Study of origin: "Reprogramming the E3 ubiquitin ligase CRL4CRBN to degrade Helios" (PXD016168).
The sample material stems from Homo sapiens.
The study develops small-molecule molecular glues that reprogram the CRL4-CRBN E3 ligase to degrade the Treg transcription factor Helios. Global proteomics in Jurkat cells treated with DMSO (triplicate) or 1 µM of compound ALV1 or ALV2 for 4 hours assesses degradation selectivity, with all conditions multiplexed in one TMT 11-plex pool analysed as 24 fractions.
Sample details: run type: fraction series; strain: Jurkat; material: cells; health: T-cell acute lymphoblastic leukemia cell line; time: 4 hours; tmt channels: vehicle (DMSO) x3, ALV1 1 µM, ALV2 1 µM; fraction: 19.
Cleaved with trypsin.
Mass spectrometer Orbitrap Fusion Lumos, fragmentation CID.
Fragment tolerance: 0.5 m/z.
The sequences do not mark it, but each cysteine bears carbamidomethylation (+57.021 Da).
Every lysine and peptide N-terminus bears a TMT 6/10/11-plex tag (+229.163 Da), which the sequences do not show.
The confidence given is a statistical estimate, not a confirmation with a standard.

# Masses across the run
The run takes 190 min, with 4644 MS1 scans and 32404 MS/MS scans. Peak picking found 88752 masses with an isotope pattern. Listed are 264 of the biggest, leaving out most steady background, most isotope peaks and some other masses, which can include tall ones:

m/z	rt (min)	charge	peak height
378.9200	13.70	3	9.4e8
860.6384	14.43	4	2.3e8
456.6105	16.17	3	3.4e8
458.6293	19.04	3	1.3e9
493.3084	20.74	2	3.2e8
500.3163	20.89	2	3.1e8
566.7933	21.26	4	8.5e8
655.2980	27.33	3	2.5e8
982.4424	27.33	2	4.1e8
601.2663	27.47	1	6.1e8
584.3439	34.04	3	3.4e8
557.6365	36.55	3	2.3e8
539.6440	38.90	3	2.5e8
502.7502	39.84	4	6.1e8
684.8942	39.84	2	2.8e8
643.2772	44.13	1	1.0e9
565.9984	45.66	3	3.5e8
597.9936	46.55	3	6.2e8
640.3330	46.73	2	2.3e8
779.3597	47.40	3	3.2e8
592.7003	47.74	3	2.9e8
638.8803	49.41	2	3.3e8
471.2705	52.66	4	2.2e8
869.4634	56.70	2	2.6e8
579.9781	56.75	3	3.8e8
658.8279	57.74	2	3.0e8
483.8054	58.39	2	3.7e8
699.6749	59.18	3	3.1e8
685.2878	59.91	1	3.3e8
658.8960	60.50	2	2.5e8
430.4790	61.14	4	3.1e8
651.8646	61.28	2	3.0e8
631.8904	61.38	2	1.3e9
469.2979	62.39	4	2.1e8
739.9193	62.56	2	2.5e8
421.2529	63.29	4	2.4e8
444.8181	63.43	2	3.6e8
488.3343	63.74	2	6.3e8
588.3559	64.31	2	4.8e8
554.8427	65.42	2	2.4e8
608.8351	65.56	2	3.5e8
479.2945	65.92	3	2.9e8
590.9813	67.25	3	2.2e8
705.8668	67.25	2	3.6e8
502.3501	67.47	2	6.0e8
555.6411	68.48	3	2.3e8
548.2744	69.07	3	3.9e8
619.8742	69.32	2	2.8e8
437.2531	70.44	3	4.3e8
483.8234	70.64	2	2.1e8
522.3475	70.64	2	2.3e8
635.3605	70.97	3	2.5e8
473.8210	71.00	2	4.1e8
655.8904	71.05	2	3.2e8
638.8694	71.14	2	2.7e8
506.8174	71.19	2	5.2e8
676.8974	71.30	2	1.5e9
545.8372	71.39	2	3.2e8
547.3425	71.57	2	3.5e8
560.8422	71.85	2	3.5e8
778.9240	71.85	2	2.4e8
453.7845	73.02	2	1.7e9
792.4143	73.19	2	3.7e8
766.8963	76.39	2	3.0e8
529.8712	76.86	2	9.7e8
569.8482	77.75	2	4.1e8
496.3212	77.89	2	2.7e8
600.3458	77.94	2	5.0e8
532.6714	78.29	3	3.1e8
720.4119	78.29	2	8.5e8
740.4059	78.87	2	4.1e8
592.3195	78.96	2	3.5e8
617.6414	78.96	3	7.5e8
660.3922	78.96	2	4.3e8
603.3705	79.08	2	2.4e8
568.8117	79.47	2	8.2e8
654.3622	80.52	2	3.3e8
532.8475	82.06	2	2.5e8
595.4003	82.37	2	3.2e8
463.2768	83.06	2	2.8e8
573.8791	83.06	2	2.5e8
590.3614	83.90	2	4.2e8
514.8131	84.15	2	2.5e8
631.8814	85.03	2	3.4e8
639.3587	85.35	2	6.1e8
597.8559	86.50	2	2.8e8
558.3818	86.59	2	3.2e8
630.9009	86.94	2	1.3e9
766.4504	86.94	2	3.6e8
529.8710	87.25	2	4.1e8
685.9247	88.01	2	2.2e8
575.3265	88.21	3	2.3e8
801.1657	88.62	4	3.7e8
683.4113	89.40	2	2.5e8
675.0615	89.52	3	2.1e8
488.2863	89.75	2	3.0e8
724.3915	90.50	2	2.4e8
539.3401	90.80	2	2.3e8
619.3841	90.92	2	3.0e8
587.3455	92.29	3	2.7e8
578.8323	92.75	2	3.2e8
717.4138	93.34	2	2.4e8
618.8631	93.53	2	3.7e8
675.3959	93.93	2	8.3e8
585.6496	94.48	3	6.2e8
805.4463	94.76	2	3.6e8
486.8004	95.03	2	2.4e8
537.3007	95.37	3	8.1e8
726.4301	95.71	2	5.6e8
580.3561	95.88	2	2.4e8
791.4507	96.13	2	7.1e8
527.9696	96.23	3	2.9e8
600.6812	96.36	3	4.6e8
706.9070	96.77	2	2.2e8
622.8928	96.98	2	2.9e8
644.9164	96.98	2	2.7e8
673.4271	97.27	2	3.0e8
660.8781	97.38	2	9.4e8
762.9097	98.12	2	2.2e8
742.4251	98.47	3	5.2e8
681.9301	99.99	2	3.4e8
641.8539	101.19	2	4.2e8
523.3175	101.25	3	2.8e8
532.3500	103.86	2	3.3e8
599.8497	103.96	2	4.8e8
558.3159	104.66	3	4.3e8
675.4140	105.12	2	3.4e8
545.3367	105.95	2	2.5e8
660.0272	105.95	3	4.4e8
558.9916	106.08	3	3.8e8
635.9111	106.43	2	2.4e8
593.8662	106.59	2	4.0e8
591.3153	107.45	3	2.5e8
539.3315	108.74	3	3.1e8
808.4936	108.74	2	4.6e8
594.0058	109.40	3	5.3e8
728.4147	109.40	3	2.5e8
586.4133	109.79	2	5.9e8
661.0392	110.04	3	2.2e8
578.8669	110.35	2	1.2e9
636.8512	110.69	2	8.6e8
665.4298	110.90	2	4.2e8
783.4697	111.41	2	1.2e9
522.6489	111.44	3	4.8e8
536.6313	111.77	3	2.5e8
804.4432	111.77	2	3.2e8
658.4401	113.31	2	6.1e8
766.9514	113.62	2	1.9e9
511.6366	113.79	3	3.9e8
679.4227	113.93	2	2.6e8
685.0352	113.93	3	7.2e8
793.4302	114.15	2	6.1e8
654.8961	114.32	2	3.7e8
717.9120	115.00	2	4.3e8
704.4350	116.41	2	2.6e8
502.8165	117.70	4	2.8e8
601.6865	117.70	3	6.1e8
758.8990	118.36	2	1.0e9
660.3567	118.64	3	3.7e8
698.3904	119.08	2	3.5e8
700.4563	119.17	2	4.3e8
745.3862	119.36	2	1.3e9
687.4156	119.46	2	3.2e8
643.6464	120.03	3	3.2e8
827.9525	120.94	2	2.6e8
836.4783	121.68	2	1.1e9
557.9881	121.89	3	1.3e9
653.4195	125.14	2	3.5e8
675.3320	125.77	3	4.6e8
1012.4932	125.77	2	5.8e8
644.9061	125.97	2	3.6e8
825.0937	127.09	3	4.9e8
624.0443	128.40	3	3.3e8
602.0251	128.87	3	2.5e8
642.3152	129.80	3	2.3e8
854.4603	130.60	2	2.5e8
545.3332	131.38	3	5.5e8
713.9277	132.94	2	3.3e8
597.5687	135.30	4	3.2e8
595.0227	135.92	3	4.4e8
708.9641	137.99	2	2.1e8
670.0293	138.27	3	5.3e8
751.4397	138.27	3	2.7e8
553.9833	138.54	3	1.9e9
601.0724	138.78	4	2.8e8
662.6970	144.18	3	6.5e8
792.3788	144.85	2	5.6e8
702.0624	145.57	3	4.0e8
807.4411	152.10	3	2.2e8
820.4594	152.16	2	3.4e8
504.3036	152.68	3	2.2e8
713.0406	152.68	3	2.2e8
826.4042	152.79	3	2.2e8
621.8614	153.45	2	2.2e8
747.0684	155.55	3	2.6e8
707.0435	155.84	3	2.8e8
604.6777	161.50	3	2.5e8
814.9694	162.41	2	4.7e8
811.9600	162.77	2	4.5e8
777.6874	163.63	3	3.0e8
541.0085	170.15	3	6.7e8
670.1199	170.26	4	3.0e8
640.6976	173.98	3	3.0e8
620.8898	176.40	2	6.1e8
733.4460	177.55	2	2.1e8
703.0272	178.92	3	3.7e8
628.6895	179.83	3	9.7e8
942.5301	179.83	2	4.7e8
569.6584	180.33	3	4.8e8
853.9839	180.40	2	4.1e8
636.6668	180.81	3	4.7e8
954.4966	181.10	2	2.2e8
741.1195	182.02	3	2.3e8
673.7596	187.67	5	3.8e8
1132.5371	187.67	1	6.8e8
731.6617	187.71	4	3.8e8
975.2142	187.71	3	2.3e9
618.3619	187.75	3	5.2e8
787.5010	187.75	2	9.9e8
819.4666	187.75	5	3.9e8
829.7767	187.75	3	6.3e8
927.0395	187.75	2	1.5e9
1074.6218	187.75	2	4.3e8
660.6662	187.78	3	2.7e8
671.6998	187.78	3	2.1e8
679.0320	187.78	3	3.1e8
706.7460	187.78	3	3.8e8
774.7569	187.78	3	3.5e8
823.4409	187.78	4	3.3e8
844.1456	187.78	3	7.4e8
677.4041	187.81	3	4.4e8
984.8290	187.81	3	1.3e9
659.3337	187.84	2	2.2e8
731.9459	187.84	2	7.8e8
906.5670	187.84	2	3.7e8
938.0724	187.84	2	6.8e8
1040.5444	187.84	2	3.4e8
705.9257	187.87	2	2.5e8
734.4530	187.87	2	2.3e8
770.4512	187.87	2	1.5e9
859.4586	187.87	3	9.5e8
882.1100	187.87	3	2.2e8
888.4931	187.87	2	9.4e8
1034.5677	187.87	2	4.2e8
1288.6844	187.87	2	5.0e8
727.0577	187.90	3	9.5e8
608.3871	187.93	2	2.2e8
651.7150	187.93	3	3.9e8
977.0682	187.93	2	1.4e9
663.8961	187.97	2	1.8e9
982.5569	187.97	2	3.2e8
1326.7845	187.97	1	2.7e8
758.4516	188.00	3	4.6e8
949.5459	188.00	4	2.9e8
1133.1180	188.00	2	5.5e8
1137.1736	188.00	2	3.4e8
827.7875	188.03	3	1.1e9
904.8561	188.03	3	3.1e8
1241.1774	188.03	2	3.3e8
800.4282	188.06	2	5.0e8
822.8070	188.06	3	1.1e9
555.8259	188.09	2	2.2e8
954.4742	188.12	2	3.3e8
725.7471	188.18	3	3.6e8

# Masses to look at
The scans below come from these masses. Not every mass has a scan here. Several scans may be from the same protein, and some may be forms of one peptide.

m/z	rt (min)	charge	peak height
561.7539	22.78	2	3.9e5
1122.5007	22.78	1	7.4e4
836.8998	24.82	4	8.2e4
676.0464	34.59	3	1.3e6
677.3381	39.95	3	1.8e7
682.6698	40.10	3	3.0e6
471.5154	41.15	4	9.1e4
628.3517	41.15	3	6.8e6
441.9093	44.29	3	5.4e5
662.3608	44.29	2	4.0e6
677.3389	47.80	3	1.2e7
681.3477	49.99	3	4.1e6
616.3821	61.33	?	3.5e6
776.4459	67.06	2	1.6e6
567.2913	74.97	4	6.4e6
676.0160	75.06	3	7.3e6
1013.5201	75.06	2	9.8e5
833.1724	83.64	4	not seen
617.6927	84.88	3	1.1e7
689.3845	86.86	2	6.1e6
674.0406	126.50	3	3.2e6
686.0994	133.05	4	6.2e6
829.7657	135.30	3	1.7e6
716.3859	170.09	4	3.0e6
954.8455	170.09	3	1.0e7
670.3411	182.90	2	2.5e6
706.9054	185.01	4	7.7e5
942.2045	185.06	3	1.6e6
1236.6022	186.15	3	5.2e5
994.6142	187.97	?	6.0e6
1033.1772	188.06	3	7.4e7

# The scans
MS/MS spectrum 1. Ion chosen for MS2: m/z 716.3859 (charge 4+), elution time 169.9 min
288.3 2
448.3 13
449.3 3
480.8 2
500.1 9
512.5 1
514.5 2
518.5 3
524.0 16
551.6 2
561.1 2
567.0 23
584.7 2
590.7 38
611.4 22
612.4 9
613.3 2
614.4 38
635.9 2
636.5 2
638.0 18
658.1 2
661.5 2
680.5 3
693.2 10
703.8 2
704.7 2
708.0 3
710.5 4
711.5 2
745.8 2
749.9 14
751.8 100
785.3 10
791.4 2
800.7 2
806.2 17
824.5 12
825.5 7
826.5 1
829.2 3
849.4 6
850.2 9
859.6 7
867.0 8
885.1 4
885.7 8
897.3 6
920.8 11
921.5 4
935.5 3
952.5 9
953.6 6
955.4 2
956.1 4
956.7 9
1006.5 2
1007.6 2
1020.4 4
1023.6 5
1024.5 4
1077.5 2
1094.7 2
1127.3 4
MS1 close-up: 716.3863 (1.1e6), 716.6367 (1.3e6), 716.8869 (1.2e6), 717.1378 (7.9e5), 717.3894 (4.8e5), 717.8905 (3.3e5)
Top candidate: LKPDDSGVNIAEAAAQNVYCLR [99%]
Fragment assignments:
- y4, 611.4
- b10^2, 749.9
- y3, 448.3
- y6, 824.5
- b14^2, 920.8
- b9^2, 693.2
- b11^2, 785.3
- y7, 952.5
- y4 isotope, 612.4
- y6 isotope, 825.5
- y7 isotope, 953.6
- y8, 1023.6
- y5, 710.5
- b15^2, 956.1
- b13^2, 885.1
- y8 isotope, 1024.5
- b16^2, 1020.4
- y3 isotope, 449.3
- y7-NH3, 935.5
- y5 isotope, 711.5

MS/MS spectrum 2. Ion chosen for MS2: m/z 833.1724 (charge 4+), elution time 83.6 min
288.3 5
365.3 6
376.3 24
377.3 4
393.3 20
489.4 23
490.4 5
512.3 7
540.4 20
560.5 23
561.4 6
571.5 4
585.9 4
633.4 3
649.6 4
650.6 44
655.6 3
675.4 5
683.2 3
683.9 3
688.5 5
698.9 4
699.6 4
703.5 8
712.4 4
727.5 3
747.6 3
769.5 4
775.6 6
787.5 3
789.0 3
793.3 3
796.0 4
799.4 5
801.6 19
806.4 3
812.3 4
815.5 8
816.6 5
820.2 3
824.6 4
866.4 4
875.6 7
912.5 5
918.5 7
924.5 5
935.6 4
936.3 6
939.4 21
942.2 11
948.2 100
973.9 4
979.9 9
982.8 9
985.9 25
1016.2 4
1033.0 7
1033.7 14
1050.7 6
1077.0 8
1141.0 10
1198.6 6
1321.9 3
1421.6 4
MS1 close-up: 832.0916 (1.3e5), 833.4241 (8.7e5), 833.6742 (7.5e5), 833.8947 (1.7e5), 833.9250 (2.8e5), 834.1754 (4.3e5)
Top candidate: DLLPSGSRDEPPPASQSTSQDCSQALK [99%]
Fragment assignments:
- b10^2, 650.6
- y1, 376.3
- y2, 489.4
- y3, 560.5
- b16^2, 939.4
- b20^2, 1141.0
- b17^2, 982.8
- b19^2, 1077.0
- b18^2, 1033.0
- y6-NH3, 918.5
- y3 isotope, 561.4
- y5, 775.6
- y7, 1050.7
- y4, 688.5
- y2 isotope, 490.4
- b11^2, 698.9
- y6, 935.6
- b3, 571.5
- y17^2, 1016.2
- b13^2, 796.0
- b9^2, 585.9
- y1 isotope, 377.3
- b23^2, 1321.9
- y9^2, 633.4

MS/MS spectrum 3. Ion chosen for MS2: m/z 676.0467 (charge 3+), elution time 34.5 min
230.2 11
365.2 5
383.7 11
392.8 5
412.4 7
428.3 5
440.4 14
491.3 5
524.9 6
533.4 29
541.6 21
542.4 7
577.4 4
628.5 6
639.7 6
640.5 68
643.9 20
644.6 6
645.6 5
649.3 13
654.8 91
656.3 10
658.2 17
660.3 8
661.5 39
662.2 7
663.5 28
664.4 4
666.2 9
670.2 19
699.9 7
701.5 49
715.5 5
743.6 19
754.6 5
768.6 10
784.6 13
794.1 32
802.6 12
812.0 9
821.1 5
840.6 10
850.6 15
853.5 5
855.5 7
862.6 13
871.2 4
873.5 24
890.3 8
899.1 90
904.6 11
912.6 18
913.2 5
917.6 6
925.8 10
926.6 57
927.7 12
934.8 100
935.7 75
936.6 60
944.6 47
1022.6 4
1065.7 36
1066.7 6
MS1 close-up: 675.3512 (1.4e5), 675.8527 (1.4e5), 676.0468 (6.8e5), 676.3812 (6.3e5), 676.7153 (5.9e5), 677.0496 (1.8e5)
Top candidate: PLTSSSAAPQRPISTQR [99%]
Fragment assignments:
- b16^2, 926.6
- y6, 701.5
- b8, 944.6
- y15^2, 794.1
- b11^2, 663.5
- b7, 873.5
- precursor-H2O^3, 670.2
- y14^2, 743.6
- y16^2, 850.6
- b2, 440.4
- b15^2, 862.6
- b6-H2O, 784.6
- b6, 802.6
- b13^2, 768.6
- y7-NH3, 840.6
- y12^2, 656.3
- b14^2, 812.0
- y13^2, 699.9
- b7-H2O, 855.5
- a2, 412.4
- b4, 628.5
- b16-H2O^2, 917.6
- b15-H2O^2, 853.5
- b5, 715.5
- y4, 491.3
- y10^2, 577.4

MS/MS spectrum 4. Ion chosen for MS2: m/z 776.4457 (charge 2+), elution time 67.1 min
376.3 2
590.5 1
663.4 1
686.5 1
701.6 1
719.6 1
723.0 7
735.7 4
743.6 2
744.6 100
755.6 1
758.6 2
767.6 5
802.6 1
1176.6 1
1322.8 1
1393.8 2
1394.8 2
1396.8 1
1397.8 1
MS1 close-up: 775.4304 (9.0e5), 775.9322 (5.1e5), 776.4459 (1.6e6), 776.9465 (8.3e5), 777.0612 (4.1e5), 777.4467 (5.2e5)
Top candidate: TNQLM[Oxidation]ETLK [90%]
Fragment assignments:
- precursor-H2O^2, 767.6
- y1, 376.3
- b8, 1176.6
- y3, 590.5
- b4, 686.5

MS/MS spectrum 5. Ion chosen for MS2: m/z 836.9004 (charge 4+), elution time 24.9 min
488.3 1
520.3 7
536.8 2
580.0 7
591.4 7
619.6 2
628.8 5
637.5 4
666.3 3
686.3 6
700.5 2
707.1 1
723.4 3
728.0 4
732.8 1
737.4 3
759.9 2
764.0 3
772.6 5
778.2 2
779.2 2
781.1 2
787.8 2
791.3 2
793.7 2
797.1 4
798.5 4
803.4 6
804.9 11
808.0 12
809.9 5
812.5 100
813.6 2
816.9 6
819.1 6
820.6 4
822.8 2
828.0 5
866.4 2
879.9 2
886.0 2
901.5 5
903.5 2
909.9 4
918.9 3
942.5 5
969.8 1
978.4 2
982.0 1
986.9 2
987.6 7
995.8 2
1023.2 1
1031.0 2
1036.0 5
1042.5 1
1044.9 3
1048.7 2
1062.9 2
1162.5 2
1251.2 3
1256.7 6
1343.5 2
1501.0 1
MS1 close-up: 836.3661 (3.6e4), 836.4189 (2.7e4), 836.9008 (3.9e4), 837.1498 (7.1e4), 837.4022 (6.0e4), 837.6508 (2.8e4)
Top candidate: GNTES[Phospho]KTDGDDTETVPSEQSHASGK [55%] / GNT[Phospho]ESKTDGDDTETVPSEQSHASGK [25%] / GNTESKT[Phospho]DGDDTETVPSEQSHASGK [15%]
Fragment assignments (best match):
- precursor-H3PO4^4, 812.5
- y3, 520.3
- b7-H3PO4^2, 580.0
- y4, 591.4
- y15^2, 901.5
- b10^2, 772.6
- b8-H3PO4^2, 637.5
- b10-H3PO4^2, 723.4
- y13^2, 793.7
- b5-H3PO4, 700.5
- y8^2, 536.8
- b11-H3PO4^2, 781.1

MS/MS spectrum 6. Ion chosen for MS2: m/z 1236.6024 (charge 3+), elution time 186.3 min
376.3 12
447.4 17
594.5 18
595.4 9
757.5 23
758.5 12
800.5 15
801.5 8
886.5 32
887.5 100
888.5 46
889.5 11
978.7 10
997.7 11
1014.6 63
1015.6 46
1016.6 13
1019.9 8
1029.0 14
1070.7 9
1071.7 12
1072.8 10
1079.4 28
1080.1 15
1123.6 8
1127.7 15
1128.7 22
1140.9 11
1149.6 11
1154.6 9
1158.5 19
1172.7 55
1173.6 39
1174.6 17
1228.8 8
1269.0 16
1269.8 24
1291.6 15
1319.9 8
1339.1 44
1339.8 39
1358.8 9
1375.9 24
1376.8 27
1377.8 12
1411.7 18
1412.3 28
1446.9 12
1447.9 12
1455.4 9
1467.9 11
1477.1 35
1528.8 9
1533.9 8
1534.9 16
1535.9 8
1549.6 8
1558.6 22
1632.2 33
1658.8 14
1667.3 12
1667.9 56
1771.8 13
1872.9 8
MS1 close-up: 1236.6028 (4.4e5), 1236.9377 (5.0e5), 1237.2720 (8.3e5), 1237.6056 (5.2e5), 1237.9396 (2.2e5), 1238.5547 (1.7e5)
Top candidate: TPEGDASPSTPEENETTTTSAFTIQEYFAK [99%]
Fragment assignments:
- b7, 887.5
- y6, 1014.6
- b10, 1172.7
- y6 isotope, 1015.6
- b7 isotope, 888.5
- b10 isotope, 1173.6
- y5, 886.5
- y9, 1375.9
- b11, 1269.8
- y4, 757.5
- b25^2 or y23^2, 1411.7
- y3, 594.5
- y2, 447.4
- y20^2, 1269.0
- y7, 1127.7
- b6, 800.5
- b29^2, 1667.3
- y4 isotope, 758.5
- y10 isotope, 1447.9
- y10, 1446.9
- b9, 1071.7
- y1, 376.3
- y6-NH3, 997.7
- b9 isotope, 1072.8
- y3 isotope, 595.4
- y9-NH3, 1358.8
- b10-H2O, 1154.6
- b6 isotope, 801.5
- y11, 1533.9
- y8, 1228.8

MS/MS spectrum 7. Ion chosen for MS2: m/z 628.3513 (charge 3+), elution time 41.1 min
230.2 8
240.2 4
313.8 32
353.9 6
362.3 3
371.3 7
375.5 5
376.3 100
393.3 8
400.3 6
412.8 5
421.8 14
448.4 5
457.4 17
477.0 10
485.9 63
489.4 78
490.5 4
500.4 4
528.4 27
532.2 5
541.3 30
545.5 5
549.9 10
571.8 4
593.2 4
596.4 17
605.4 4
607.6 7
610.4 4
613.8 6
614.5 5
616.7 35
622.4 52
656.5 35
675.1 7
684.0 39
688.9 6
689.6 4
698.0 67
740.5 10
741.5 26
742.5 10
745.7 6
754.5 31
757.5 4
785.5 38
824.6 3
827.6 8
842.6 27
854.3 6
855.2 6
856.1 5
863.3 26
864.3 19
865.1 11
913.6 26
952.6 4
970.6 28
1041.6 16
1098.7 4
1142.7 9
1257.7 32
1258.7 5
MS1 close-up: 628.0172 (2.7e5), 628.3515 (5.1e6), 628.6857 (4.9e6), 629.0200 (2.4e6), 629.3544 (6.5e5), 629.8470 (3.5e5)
Top candidate: GLGAQEQGATDHIK [99%]
Fragment assignments:
- y1, 376.3
- y2, 489.4
- b12^2, 698.0
- y7^2 or b8^2, 485.9
- precursor-H2O^3, 622.4
- b6, 785.5
- b5, 656.5
- b11, 1257.7
- y3^2, 313.8
- b13^2, 754.5
- y7 or b8, 970.6
- y5, 842.6
- b4, 528.4
- y4, 741.5
- y6 or b7, 913.6
- b3 or b7^2, 457.4
- b9, 1041.6
- y5^2, 421.8
- b8-H2O^2 or y7-H2O^2, 477.0
- y8^2, 549.9
- b10, 1142.7
- y4^2, 371.3
- b12-H2O^2, 688.9
- b2, 400.3
- y9^2, 614.5
- b11 isotope, 1258.7
- b10^2, 571.8
- y2 isotope, 490.5
- y9-H2O^2, 605.4
- a6, 757.5
- a4, 500.4
- y8, 1098.7
- y5-H2O, 824.6

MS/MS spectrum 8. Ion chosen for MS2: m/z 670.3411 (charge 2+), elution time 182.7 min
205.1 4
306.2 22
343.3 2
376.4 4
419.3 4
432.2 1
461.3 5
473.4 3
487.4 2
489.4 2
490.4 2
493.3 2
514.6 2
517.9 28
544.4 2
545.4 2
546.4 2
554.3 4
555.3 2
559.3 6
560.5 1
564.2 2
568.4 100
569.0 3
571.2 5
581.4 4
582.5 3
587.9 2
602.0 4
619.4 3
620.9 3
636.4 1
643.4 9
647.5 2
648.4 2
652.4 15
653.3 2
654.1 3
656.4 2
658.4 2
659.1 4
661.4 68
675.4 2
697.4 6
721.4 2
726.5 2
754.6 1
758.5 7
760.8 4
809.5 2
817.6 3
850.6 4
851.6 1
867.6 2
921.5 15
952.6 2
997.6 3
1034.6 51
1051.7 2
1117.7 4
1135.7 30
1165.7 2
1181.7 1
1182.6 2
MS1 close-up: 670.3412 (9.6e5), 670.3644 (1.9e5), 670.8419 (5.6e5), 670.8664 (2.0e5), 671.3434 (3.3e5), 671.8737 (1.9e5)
Top candidate: QDAVDYLTW [99%]
Fragment assignments:
- precursor-H2O^2, 661.4
- b7, 1034.6
- b8, 1135.7
- y2, 306.2
- b6, 921.5
- b4, 643.4
- b5, 758.5
- y5, 697.4
- y1, 205.1
- y3, 419.3
- b8-H2O, 1117.7
- b2, 473.4
- y7, 867.6
- b3, 544.4

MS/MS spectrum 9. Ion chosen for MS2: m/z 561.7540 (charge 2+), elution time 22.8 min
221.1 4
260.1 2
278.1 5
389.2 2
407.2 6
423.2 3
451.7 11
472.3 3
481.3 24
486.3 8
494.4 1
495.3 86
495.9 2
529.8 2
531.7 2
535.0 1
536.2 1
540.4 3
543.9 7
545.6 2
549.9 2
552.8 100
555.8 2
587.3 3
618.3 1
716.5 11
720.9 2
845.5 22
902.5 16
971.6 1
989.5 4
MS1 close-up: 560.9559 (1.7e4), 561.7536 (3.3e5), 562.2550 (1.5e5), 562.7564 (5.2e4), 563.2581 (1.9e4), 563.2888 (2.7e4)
Top candidate: ELDEEGSD [99%]
Fragment assignments:
- precursor-H2O^2, 552.8
- b5, 845.5
- b6, 902.5
- b4, 716.5
- y4, 407.2
- y3, 278.1
- b7, 989.5
- y2, 221.1
- b2, 472.3
- b3, 587.3
- y3-H2O, 260.1
- y4-H2O, 389.2

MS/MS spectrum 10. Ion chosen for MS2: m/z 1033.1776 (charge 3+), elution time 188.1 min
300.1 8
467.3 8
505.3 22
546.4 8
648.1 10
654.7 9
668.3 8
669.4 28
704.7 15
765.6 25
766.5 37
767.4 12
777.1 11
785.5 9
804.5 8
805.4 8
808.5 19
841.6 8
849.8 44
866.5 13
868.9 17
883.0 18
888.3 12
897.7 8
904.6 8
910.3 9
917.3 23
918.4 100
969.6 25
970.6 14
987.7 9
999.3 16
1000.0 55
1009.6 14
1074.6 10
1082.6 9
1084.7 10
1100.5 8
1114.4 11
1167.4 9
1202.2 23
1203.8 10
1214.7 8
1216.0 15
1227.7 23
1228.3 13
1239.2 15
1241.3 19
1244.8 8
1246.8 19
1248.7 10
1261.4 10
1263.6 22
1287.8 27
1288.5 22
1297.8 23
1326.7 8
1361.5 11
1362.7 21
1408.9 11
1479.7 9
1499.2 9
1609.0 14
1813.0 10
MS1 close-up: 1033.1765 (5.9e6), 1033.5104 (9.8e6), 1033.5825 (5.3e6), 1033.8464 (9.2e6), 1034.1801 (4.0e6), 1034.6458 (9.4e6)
Top candidate: CVYITPMEALAEQVYMDWYEK [90%]
Fragment assignments:
- b14^2, 918.4
- y5, 969.6
- y7, 1263.6
- y2, 505.3
- y8, 1362.7
- b13^2, 868.9
- b18^2, 1216.0
- b10^2, 704.7
- y5 isotope, 970.6
- b5, 866.5
- y17^2, 1167.4
- y6-H2O, 1082.6
- y18-H2O^2, 1214.7
- y6, 1100.5
- y3, 668.3
- b12^2, 804.5

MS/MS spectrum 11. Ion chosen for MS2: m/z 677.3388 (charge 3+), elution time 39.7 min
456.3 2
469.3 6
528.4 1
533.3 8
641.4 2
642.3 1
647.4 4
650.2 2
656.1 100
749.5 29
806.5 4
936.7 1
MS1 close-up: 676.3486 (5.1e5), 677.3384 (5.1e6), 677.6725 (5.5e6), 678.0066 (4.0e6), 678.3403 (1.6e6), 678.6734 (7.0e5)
Top candidate: IERPGEGSPMVDNPM[Oxidation]R [90%]
Fragment assignments:
- b12^2, 749.5
- y4, 533.3
- b13^2, 806.5

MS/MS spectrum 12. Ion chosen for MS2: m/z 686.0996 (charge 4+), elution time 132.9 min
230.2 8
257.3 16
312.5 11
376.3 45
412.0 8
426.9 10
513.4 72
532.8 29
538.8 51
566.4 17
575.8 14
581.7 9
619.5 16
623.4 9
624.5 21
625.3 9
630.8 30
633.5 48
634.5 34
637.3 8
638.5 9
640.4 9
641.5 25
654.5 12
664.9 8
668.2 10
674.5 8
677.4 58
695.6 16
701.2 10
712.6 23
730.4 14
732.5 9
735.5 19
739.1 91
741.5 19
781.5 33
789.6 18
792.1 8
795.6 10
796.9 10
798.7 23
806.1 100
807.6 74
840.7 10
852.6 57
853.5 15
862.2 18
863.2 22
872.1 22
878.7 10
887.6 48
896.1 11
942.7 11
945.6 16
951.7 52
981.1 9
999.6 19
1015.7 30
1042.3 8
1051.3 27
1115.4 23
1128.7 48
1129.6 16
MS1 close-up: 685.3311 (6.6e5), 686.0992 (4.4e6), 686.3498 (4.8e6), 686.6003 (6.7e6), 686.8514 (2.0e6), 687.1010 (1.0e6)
Top candidate: GLSFFAFEHSEEYQQAQHK [99%]
Fragment assignments:
- b12^2, 806.1
- y10^2, 739.1
- y11^2, 807.6
- y2, 513.4
- b6, 852.6
- b14^2, 951.7
- y11^3, 538.8
- b9^2, 633.5
- b8, 1128.7
- b13^2, 887.6
- y1, 376.3
- b5, 781.5
- y13^3 or y8^2, 630.8
- b15^2, 1015.7
- b16^2, 1051.3
- y3, 641.5
- b17^2, 1115.4
- y4, 712.6
- y12-H2O^2, 863.2
- y12^2, 872.1
- b9-H2O^2 or y3-NH3, 624.5
- b7, 999.6
- b11^2, 741.5
- y7^2, 566.4
- b8 isotope, 1129.6
- y9^2, 695.6
- y13^2, 945.6
- y2^2, 257.3
- b6 isotope, 853.5
- b14-H2O^2, 942.7
- b13-H2O^2, 878.7
- b11-H2O^2, 732.5
- y14^2, 981.1
- b16-H2O^2, 1042.3

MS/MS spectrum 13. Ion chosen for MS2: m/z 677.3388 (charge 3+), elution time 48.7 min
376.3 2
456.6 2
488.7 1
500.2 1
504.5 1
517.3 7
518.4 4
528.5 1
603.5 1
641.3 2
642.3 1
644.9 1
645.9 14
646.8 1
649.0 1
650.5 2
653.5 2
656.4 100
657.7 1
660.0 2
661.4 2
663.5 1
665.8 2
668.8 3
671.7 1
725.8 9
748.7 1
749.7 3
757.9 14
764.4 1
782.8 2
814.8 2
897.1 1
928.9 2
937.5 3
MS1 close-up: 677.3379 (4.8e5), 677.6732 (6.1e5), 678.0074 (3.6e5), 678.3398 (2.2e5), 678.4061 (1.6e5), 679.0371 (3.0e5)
Top candidate: IERPGEGSPM[Oxidation]VDNPMR [98%]
Fragment assignments:
- b12^2, 757.9
- b4, 725.8
- y4, 517.3
- b5, 782.8
- b13^2, 814.8

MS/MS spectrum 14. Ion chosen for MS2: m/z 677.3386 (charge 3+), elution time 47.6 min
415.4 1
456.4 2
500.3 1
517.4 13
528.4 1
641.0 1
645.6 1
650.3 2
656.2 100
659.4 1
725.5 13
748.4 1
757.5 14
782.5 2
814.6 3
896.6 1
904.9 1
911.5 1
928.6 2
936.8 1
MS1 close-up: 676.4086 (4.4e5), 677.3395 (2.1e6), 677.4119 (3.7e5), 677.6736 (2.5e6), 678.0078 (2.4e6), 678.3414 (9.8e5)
The same precursor as scan 13. Shared peaks include that scan's b4, b12^2, b13^2 and y4.
Top candidate: IERPGEGSPM[Oxidation]VDNPMR [99%]
Fragment assignments:
- b12^2, 757.5
- b4, 725.5
- y4, 517.4
- b13^2, 814.6
- b10^2, 650.3

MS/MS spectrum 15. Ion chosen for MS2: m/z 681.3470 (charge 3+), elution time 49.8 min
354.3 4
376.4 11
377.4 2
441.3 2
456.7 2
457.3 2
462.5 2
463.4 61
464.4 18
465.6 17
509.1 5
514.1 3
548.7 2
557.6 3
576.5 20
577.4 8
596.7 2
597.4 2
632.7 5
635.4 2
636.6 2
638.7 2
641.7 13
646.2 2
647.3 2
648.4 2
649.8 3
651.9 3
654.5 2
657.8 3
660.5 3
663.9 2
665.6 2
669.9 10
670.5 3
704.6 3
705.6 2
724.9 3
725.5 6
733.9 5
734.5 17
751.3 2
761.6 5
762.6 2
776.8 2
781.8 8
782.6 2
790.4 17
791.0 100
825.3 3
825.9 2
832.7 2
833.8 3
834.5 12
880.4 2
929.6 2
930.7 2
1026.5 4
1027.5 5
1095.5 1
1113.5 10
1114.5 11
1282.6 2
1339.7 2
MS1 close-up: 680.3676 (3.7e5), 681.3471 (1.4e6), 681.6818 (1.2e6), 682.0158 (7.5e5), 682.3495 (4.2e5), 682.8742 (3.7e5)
Top candidate: QNYDEM[Oxidation]SPAGQISK [99%]
Fragment assignments:
- y2, 463.4
- y3, 576.5
- y2 isotope, 464.4
- b12^2, 790.4
- b9^2, 641.7
- y1, 376.4
- b10^2, 669.9
- b7, 1113.5
- y3 isotope, 577.4
- y5, 761.6
- y8^2, 509.1
- b11^2, 733.9
- b6, 1026.5
- b7^2, 557.6
- b11-H2O^2, 724.9
- y5 isotope, 762.6
- y6, 832.7
- y1 isotope, 377.4
- y7, 929.6

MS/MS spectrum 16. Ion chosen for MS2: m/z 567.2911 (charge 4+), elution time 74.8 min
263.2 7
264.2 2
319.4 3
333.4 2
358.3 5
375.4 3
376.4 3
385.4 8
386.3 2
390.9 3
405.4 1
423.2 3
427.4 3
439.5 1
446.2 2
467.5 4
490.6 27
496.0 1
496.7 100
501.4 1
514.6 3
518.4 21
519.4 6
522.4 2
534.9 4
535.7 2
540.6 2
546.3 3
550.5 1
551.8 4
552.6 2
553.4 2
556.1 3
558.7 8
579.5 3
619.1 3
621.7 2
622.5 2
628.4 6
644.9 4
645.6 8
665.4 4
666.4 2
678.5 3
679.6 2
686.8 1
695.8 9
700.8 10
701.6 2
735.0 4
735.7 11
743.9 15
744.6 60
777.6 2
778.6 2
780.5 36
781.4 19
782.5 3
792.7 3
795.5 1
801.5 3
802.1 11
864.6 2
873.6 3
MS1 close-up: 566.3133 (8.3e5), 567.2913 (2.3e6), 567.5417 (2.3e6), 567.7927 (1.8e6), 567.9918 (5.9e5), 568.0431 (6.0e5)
Top candidate: QCFDPTCTHIVVGHPLR [99%]
Fragment assignments:
- y13^3, 496.7
- b4, 780.5
- b2, 518.4
- b4 isotope, 781.4
- y13^2, 743.9
- y12^2, 695.8
- y3, 385.4
- b2 isotope, 519.4
- b1, 358.3
- y11^2, 644.9
- b3, 665.4
- y14^2, 801.5
- y5, 579.5
- y6, 678.5
- y7, 777.6
- y3 isotope, 386.3
- b3 isotope, 666.4

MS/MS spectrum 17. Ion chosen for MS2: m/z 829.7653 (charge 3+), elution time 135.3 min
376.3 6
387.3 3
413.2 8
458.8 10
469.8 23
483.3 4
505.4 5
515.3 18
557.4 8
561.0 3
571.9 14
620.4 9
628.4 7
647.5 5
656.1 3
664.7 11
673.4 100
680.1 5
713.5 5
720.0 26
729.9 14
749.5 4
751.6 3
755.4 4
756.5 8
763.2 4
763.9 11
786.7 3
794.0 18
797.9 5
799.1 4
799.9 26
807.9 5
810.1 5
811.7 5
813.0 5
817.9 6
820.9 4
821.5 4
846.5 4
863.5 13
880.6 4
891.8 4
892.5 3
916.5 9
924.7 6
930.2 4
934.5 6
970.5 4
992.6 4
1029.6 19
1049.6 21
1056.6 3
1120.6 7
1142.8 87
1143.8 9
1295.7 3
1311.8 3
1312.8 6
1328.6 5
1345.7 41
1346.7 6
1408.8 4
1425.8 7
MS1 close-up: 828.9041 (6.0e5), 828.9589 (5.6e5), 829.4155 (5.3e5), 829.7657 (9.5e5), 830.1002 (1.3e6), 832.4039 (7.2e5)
Top candidate: DVIAQCILPQAGENEDEK [99%]
Fragment assignments:
- y10^2, 673.4
- b8, 1142.8
- y10, 1345.7
- b11^2, 720.0
- y7, 1049.6
- b7, 1029.6
- b7^2, 515.3
- b8^2, 571.9
- y11^2, 729.9
- y5, 863.5
- b6^2, 458.8
- b6, 916.5
- y3, 620.4
- b8 isotope, 1143.8
- b3, 557.4
- b5, 756.5
- b4, 628.4
- y8, 1120.6
- y10 isotope, 1346.7
- y1, 376.3
- b13^2, 813.0
- y2, 505.4
- y5-NH3, 846.5
- y4, 749.5
- y6, 992.6
- y12^2, 786.7
- b17^2, 1056.6

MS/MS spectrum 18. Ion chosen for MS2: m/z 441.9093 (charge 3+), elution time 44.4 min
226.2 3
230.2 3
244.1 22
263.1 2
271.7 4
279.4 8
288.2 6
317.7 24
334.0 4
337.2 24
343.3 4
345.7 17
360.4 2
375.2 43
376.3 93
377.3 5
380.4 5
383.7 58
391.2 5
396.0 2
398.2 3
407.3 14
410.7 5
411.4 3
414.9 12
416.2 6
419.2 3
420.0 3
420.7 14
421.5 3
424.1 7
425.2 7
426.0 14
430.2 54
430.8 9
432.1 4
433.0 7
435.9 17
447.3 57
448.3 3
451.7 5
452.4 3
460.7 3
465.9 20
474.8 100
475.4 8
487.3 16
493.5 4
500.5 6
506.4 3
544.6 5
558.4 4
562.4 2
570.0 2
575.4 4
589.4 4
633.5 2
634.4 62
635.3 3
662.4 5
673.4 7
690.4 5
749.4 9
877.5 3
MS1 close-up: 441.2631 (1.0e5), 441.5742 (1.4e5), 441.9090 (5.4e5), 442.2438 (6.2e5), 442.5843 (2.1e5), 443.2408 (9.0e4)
Top candidate: WAM[Oxidation]DQAK [99%]
Fragment assignments:
- b6^2, 474.8
- y1, 376.3
- b3, 634.4
- y2, 447.3
- b5-H2O^2, 430.2
- b4^2, 375.2
- b3^2, 317.7
- b2^2, 244.1
- b6-H2O^2, 465.9
- y4^2, 345.7
- precursor-H2O^3, 435.9
- b2, 487.3
- b4, 749.4
- b1, 416.2
- y1 isotope, 377.3
- y4, 690.4
- y3, 575.4
- y3-NH3, 558.4
- b3 isotope, 635.3
- b5, 877.5
- y2 isotope, 448.3

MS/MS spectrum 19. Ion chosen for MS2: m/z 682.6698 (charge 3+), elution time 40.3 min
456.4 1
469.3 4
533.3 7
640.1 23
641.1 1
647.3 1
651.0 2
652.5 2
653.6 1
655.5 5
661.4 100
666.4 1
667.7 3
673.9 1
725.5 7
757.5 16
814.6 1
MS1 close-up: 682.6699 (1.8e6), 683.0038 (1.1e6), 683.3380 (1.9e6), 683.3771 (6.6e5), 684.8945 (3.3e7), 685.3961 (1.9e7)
Compared with scan 13, this peptide measures about 15.99 Da heavier. The peaks in common include scan 13's b4 and b12^2. Moved by the same mass: that scan's y4 to 533.3.
Top candidate: IERPGEGSPM[Oxidation]VDNPM[Oxidation]R [90%]
Fragment assignments:
- y12^2, 661.4
- b12^2, 757.5
- y4, 533.3
- b4, 725.5

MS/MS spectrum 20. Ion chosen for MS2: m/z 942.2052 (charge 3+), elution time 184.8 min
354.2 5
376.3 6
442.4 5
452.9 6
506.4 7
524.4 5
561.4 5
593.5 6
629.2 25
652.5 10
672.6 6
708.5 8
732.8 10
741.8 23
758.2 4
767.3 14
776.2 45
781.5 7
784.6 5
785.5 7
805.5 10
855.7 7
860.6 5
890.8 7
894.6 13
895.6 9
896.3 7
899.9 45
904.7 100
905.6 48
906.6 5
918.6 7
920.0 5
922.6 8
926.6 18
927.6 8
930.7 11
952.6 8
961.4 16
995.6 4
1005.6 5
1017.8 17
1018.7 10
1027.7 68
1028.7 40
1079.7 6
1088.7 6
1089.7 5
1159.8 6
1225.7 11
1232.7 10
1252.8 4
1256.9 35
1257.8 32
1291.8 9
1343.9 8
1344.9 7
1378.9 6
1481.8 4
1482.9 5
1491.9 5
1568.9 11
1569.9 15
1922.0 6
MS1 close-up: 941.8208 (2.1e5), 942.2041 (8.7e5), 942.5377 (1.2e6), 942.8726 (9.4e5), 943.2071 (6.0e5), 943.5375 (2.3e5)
Top candidate: VLPSSAAATPQQTSPAALPVFNAK [99%]
Fragment assignments:
- y6, 904.7
- b9, 1027.7
- y6 isotope, 905.6
- y15^2, 899.9
- b14-H2O^2, 776.2
- b9 isotope, 1028.7
- y10, 1256.9
- y10 isotope, 1257.8
- y10^2, 629.2
- b13^2, 741.8
- b8, 926.6
- y7, 1017.8
- b18^2, 961.4
- b14, 1568.9
- y7 isotope, 1018.7
- b13-H2O^2, 732.8
- b8 isotope, 927.6
- y11, 1343.9
- y4, 708.5
- y11 isotope, 1344.9
- b7, 855.7
- y9, 1159.8
- y1, 376.3
- y8, 1088.7
- y6^2, 452.9
- y11^2, 672.6
- b2, 442.4
- y3, 561.4
- y8 isotope, 1089.7
- b6, 784.6
- b11, 1252.8
- b13, 1481.8

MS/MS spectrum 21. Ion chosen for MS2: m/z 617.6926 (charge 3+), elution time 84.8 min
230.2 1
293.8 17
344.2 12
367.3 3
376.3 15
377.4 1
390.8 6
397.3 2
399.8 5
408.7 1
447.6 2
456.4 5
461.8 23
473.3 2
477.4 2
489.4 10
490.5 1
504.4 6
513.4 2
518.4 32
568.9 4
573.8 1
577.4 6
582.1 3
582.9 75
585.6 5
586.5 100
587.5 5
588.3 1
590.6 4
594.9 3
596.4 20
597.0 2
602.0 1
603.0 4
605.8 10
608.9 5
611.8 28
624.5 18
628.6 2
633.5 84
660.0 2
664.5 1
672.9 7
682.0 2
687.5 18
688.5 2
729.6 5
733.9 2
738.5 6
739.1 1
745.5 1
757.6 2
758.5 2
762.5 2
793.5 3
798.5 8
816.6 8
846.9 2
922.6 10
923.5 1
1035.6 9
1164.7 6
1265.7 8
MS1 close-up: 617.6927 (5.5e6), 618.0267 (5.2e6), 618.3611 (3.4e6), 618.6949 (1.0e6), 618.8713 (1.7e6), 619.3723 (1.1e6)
Top candidate: HPISEELETPIK [99%]
Fragment assignments:
- y3, 586.5
- b9^2, 633.5
- b8^2, 582.9
- b7^2, 518.4
- precursor-H2O^3, 611.8
- b6^2, 461.8
- y4, 687.5
- b9-H2O^2, 624.5
- y3^2, 293.8
- y1, 376.3
- y4^2, 344.2
- y2, 489.4
- b6, 922.6
- b7, 1035.6
- y5-H2O, 798.5
- b9, 1265.7
- y5, 816.6
- b10-H2O^2, 672.9
- b11^2, 738.5
- b8, 1164.7
- b3, 577.4
- y3 isotope, 587.5
- y6-H2O^2, 456.4
- b11-H2O^2, 729.6
- b1, 367.3
- b5, 793.5
- y11-H2O^2, 733.9
- y4 isotope, 688.5
- b4, 664.5
- y1 isotope, 377.4
- y2 isotope, 490.5
- b6 isotope, 923.5

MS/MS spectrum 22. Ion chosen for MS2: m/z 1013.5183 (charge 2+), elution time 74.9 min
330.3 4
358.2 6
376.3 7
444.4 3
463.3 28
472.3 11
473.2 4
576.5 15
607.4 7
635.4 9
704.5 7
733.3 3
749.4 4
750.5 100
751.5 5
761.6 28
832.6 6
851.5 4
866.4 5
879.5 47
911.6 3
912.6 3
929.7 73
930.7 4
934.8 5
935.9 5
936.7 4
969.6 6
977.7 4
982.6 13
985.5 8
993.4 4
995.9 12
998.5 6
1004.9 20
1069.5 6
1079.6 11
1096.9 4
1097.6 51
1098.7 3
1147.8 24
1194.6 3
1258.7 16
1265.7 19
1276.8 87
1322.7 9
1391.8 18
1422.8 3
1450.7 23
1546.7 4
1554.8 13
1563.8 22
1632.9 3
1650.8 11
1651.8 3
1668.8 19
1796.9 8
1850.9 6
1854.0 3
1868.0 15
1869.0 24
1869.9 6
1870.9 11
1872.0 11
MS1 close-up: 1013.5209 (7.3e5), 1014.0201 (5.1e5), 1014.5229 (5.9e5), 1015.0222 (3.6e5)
Relative to scan 15, the neutral mass is about 16.00 Da lighter. Shared peaks include that scan's y1, y2, y3, y5, y6 and y7. Shifted by that mass: that scan's b7 to 1097.6.
Top candidate: QNYDEMSPAGQISK [99%]
Fragment assignments:
- b4, 750.5
- y10, 1276.8
- y7, 929.7
- b7, 1097.6
- b5, 879.5
- y5, 761.6
- y2, 463.3
- y9, 1147.8
- b11, 1450.7
- b12, 1563.8
- precursor-H2O^2, 1004.9
- b9, 1265.7
- y13, 1668.8
- y11, 1391.8
- y10-H2O, 1258.7
- y3, 576.5
- a6, 982.6
- y12, 1554.8
- b7-H2O, 1079.6
- b13, 1650.8
- b2, 472.3
- b10, 1322.7
- b3, 635.4
- y1, 376.3
- a3, 607.4
- y4, 704.5
- a7, 1069.5
- b1, 358.2
- y6, 832.6
- b4 isotope, 751.5
- a5, 851.5
- b12-NH3, 1546.7
- b2 isotope, 473.2
- y7 isotope, 930.7
- b6-NH3, 993.4
- a1, 330.3
- b13-H2O, 1632.9
- a11, 1422.8
- b4-NH3, 733.3
- y7-NH3, 912.6
- a2, 444.4
- b7 isotope, 1098.7
- y7-H2O, 911.6
- b8, 1194.6

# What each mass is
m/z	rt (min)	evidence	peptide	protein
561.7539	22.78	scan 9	ELDEEGSD	CHLSN
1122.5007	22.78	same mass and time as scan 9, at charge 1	ELDEEGSD	CHLSN
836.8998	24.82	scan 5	GNTES[Phospho]KTDGDDTETVPSEQSHASGK (site uncertain)	TCF25
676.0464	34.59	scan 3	PLTSSSAAPQRPISTQR	MAPRE1
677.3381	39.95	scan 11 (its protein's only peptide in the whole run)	IERPGEGSPMVDNPM[Oxidation]R	UHRF1 (rests on one peptide)
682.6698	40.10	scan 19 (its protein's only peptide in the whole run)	IERPGEGSPM[Oxidation]VDNPM[Oxidation]R	UHRF1 (rests on one peptide)
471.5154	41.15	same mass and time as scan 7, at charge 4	GLGAQEQGATDHIK	PINX1
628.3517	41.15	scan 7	GLGAQEQGATDHIK	PINX1
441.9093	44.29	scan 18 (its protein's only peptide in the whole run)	WAM[Oxidation]DQAK	HS2ST1 (rests on one peptide)
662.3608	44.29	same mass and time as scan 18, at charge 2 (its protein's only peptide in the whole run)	WAM[Oxidation]DQAK	HS2ST1 (rests on one peptide)
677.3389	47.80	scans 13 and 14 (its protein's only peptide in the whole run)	IERPGEGSPM[Oxidation]VDNPMR	UHRF1 (rests on one peptide)
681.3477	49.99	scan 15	QNYDEM[Oxidation]SPAGQISK	GOLGB1
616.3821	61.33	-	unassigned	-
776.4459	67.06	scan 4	TNQLM[Oxidation]ETLK	GOLGB1
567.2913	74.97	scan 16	QCFDPTCTHIVVGHPLR	TOPBP1
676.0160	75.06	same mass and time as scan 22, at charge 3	QNYDEMSPAGQISK	GOLGB1
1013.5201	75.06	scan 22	QNYDEMSPAGQISK	GOLGB1
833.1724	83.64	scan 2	DLLPSGSRDEPPPASQSTSQDCSQALK	MIA3
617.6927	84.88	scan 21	HPISEELETPIK	TOPBP1
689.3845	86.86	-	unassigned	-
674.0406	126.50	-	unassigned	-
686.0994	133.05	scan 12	GLSFFAFEHSEEYQQAQHK	TCF25
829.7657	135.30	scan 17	DVIAQCILPQAGENEDEK	MAPKAPK5
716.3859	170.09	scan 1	LKPDDSGVNIAEAAAQNVYCLR	TOPBP1
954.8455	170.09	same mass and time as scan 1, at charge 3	LKPDDSGVNIAEAAAQNVYCLR	TOPBP1
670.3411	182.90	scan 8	QDAVDYLTW	SNRNP200
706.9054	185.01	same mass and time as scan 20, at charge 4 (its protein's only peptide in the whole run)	VLPSSAAATPQQTSPAALPVFNAK	EPC1 (rests on one peptide)
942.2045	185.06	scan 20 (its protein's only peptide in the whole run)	VLPSSAAATPQQTSPAALPVFNAK	EPC1 (rests on one peptide)
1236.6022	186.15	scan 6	TPEGDASPSTPEENETTTTSAFTIQEYFAK	PINX1
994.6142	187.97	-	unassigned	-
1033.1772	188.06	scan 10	CVYITPMEALAEQVYMDWYEK	SNRNP200

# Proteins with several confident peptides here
- Scans 1, 16 and 21: 3 peptides of DNA topoisomerase 2-binding protein 1 (TOPBP1, Q92547). These scans cover residues 1213-1224, 1298-1314 and 1444-1465 of its 1522 residues.
- Scans 4, 15 and 22: 2 peptides of Golgin subfamily B member 1 (GOLGB1, Q14789). These scans cover residues 961-974 and 2438-2446 of its 3259 residues.
- Scans 5 and 12: 2 peptides of Ribosome quality control complex subunit TCF25 (TCF25, Q9BQ70). These scans cover residues 100-124 and 244-262 of its 676 residues.
- Scans 6 and 7: 2 peptides of PIN2/TERF1-interacting telomerase inhibitor 1 (PINX1, Q96BK5). These scans cover residues 44-57 and 155-184 of its 328 residues.
- Scans 8 and 10: 2 peptides of U5 small nuclear ribonucleoprotein 200 kDa helicase (SNRNP200, O75643). These scans cover residues 1376-1396 and 1749-1757 of its 2136 residues.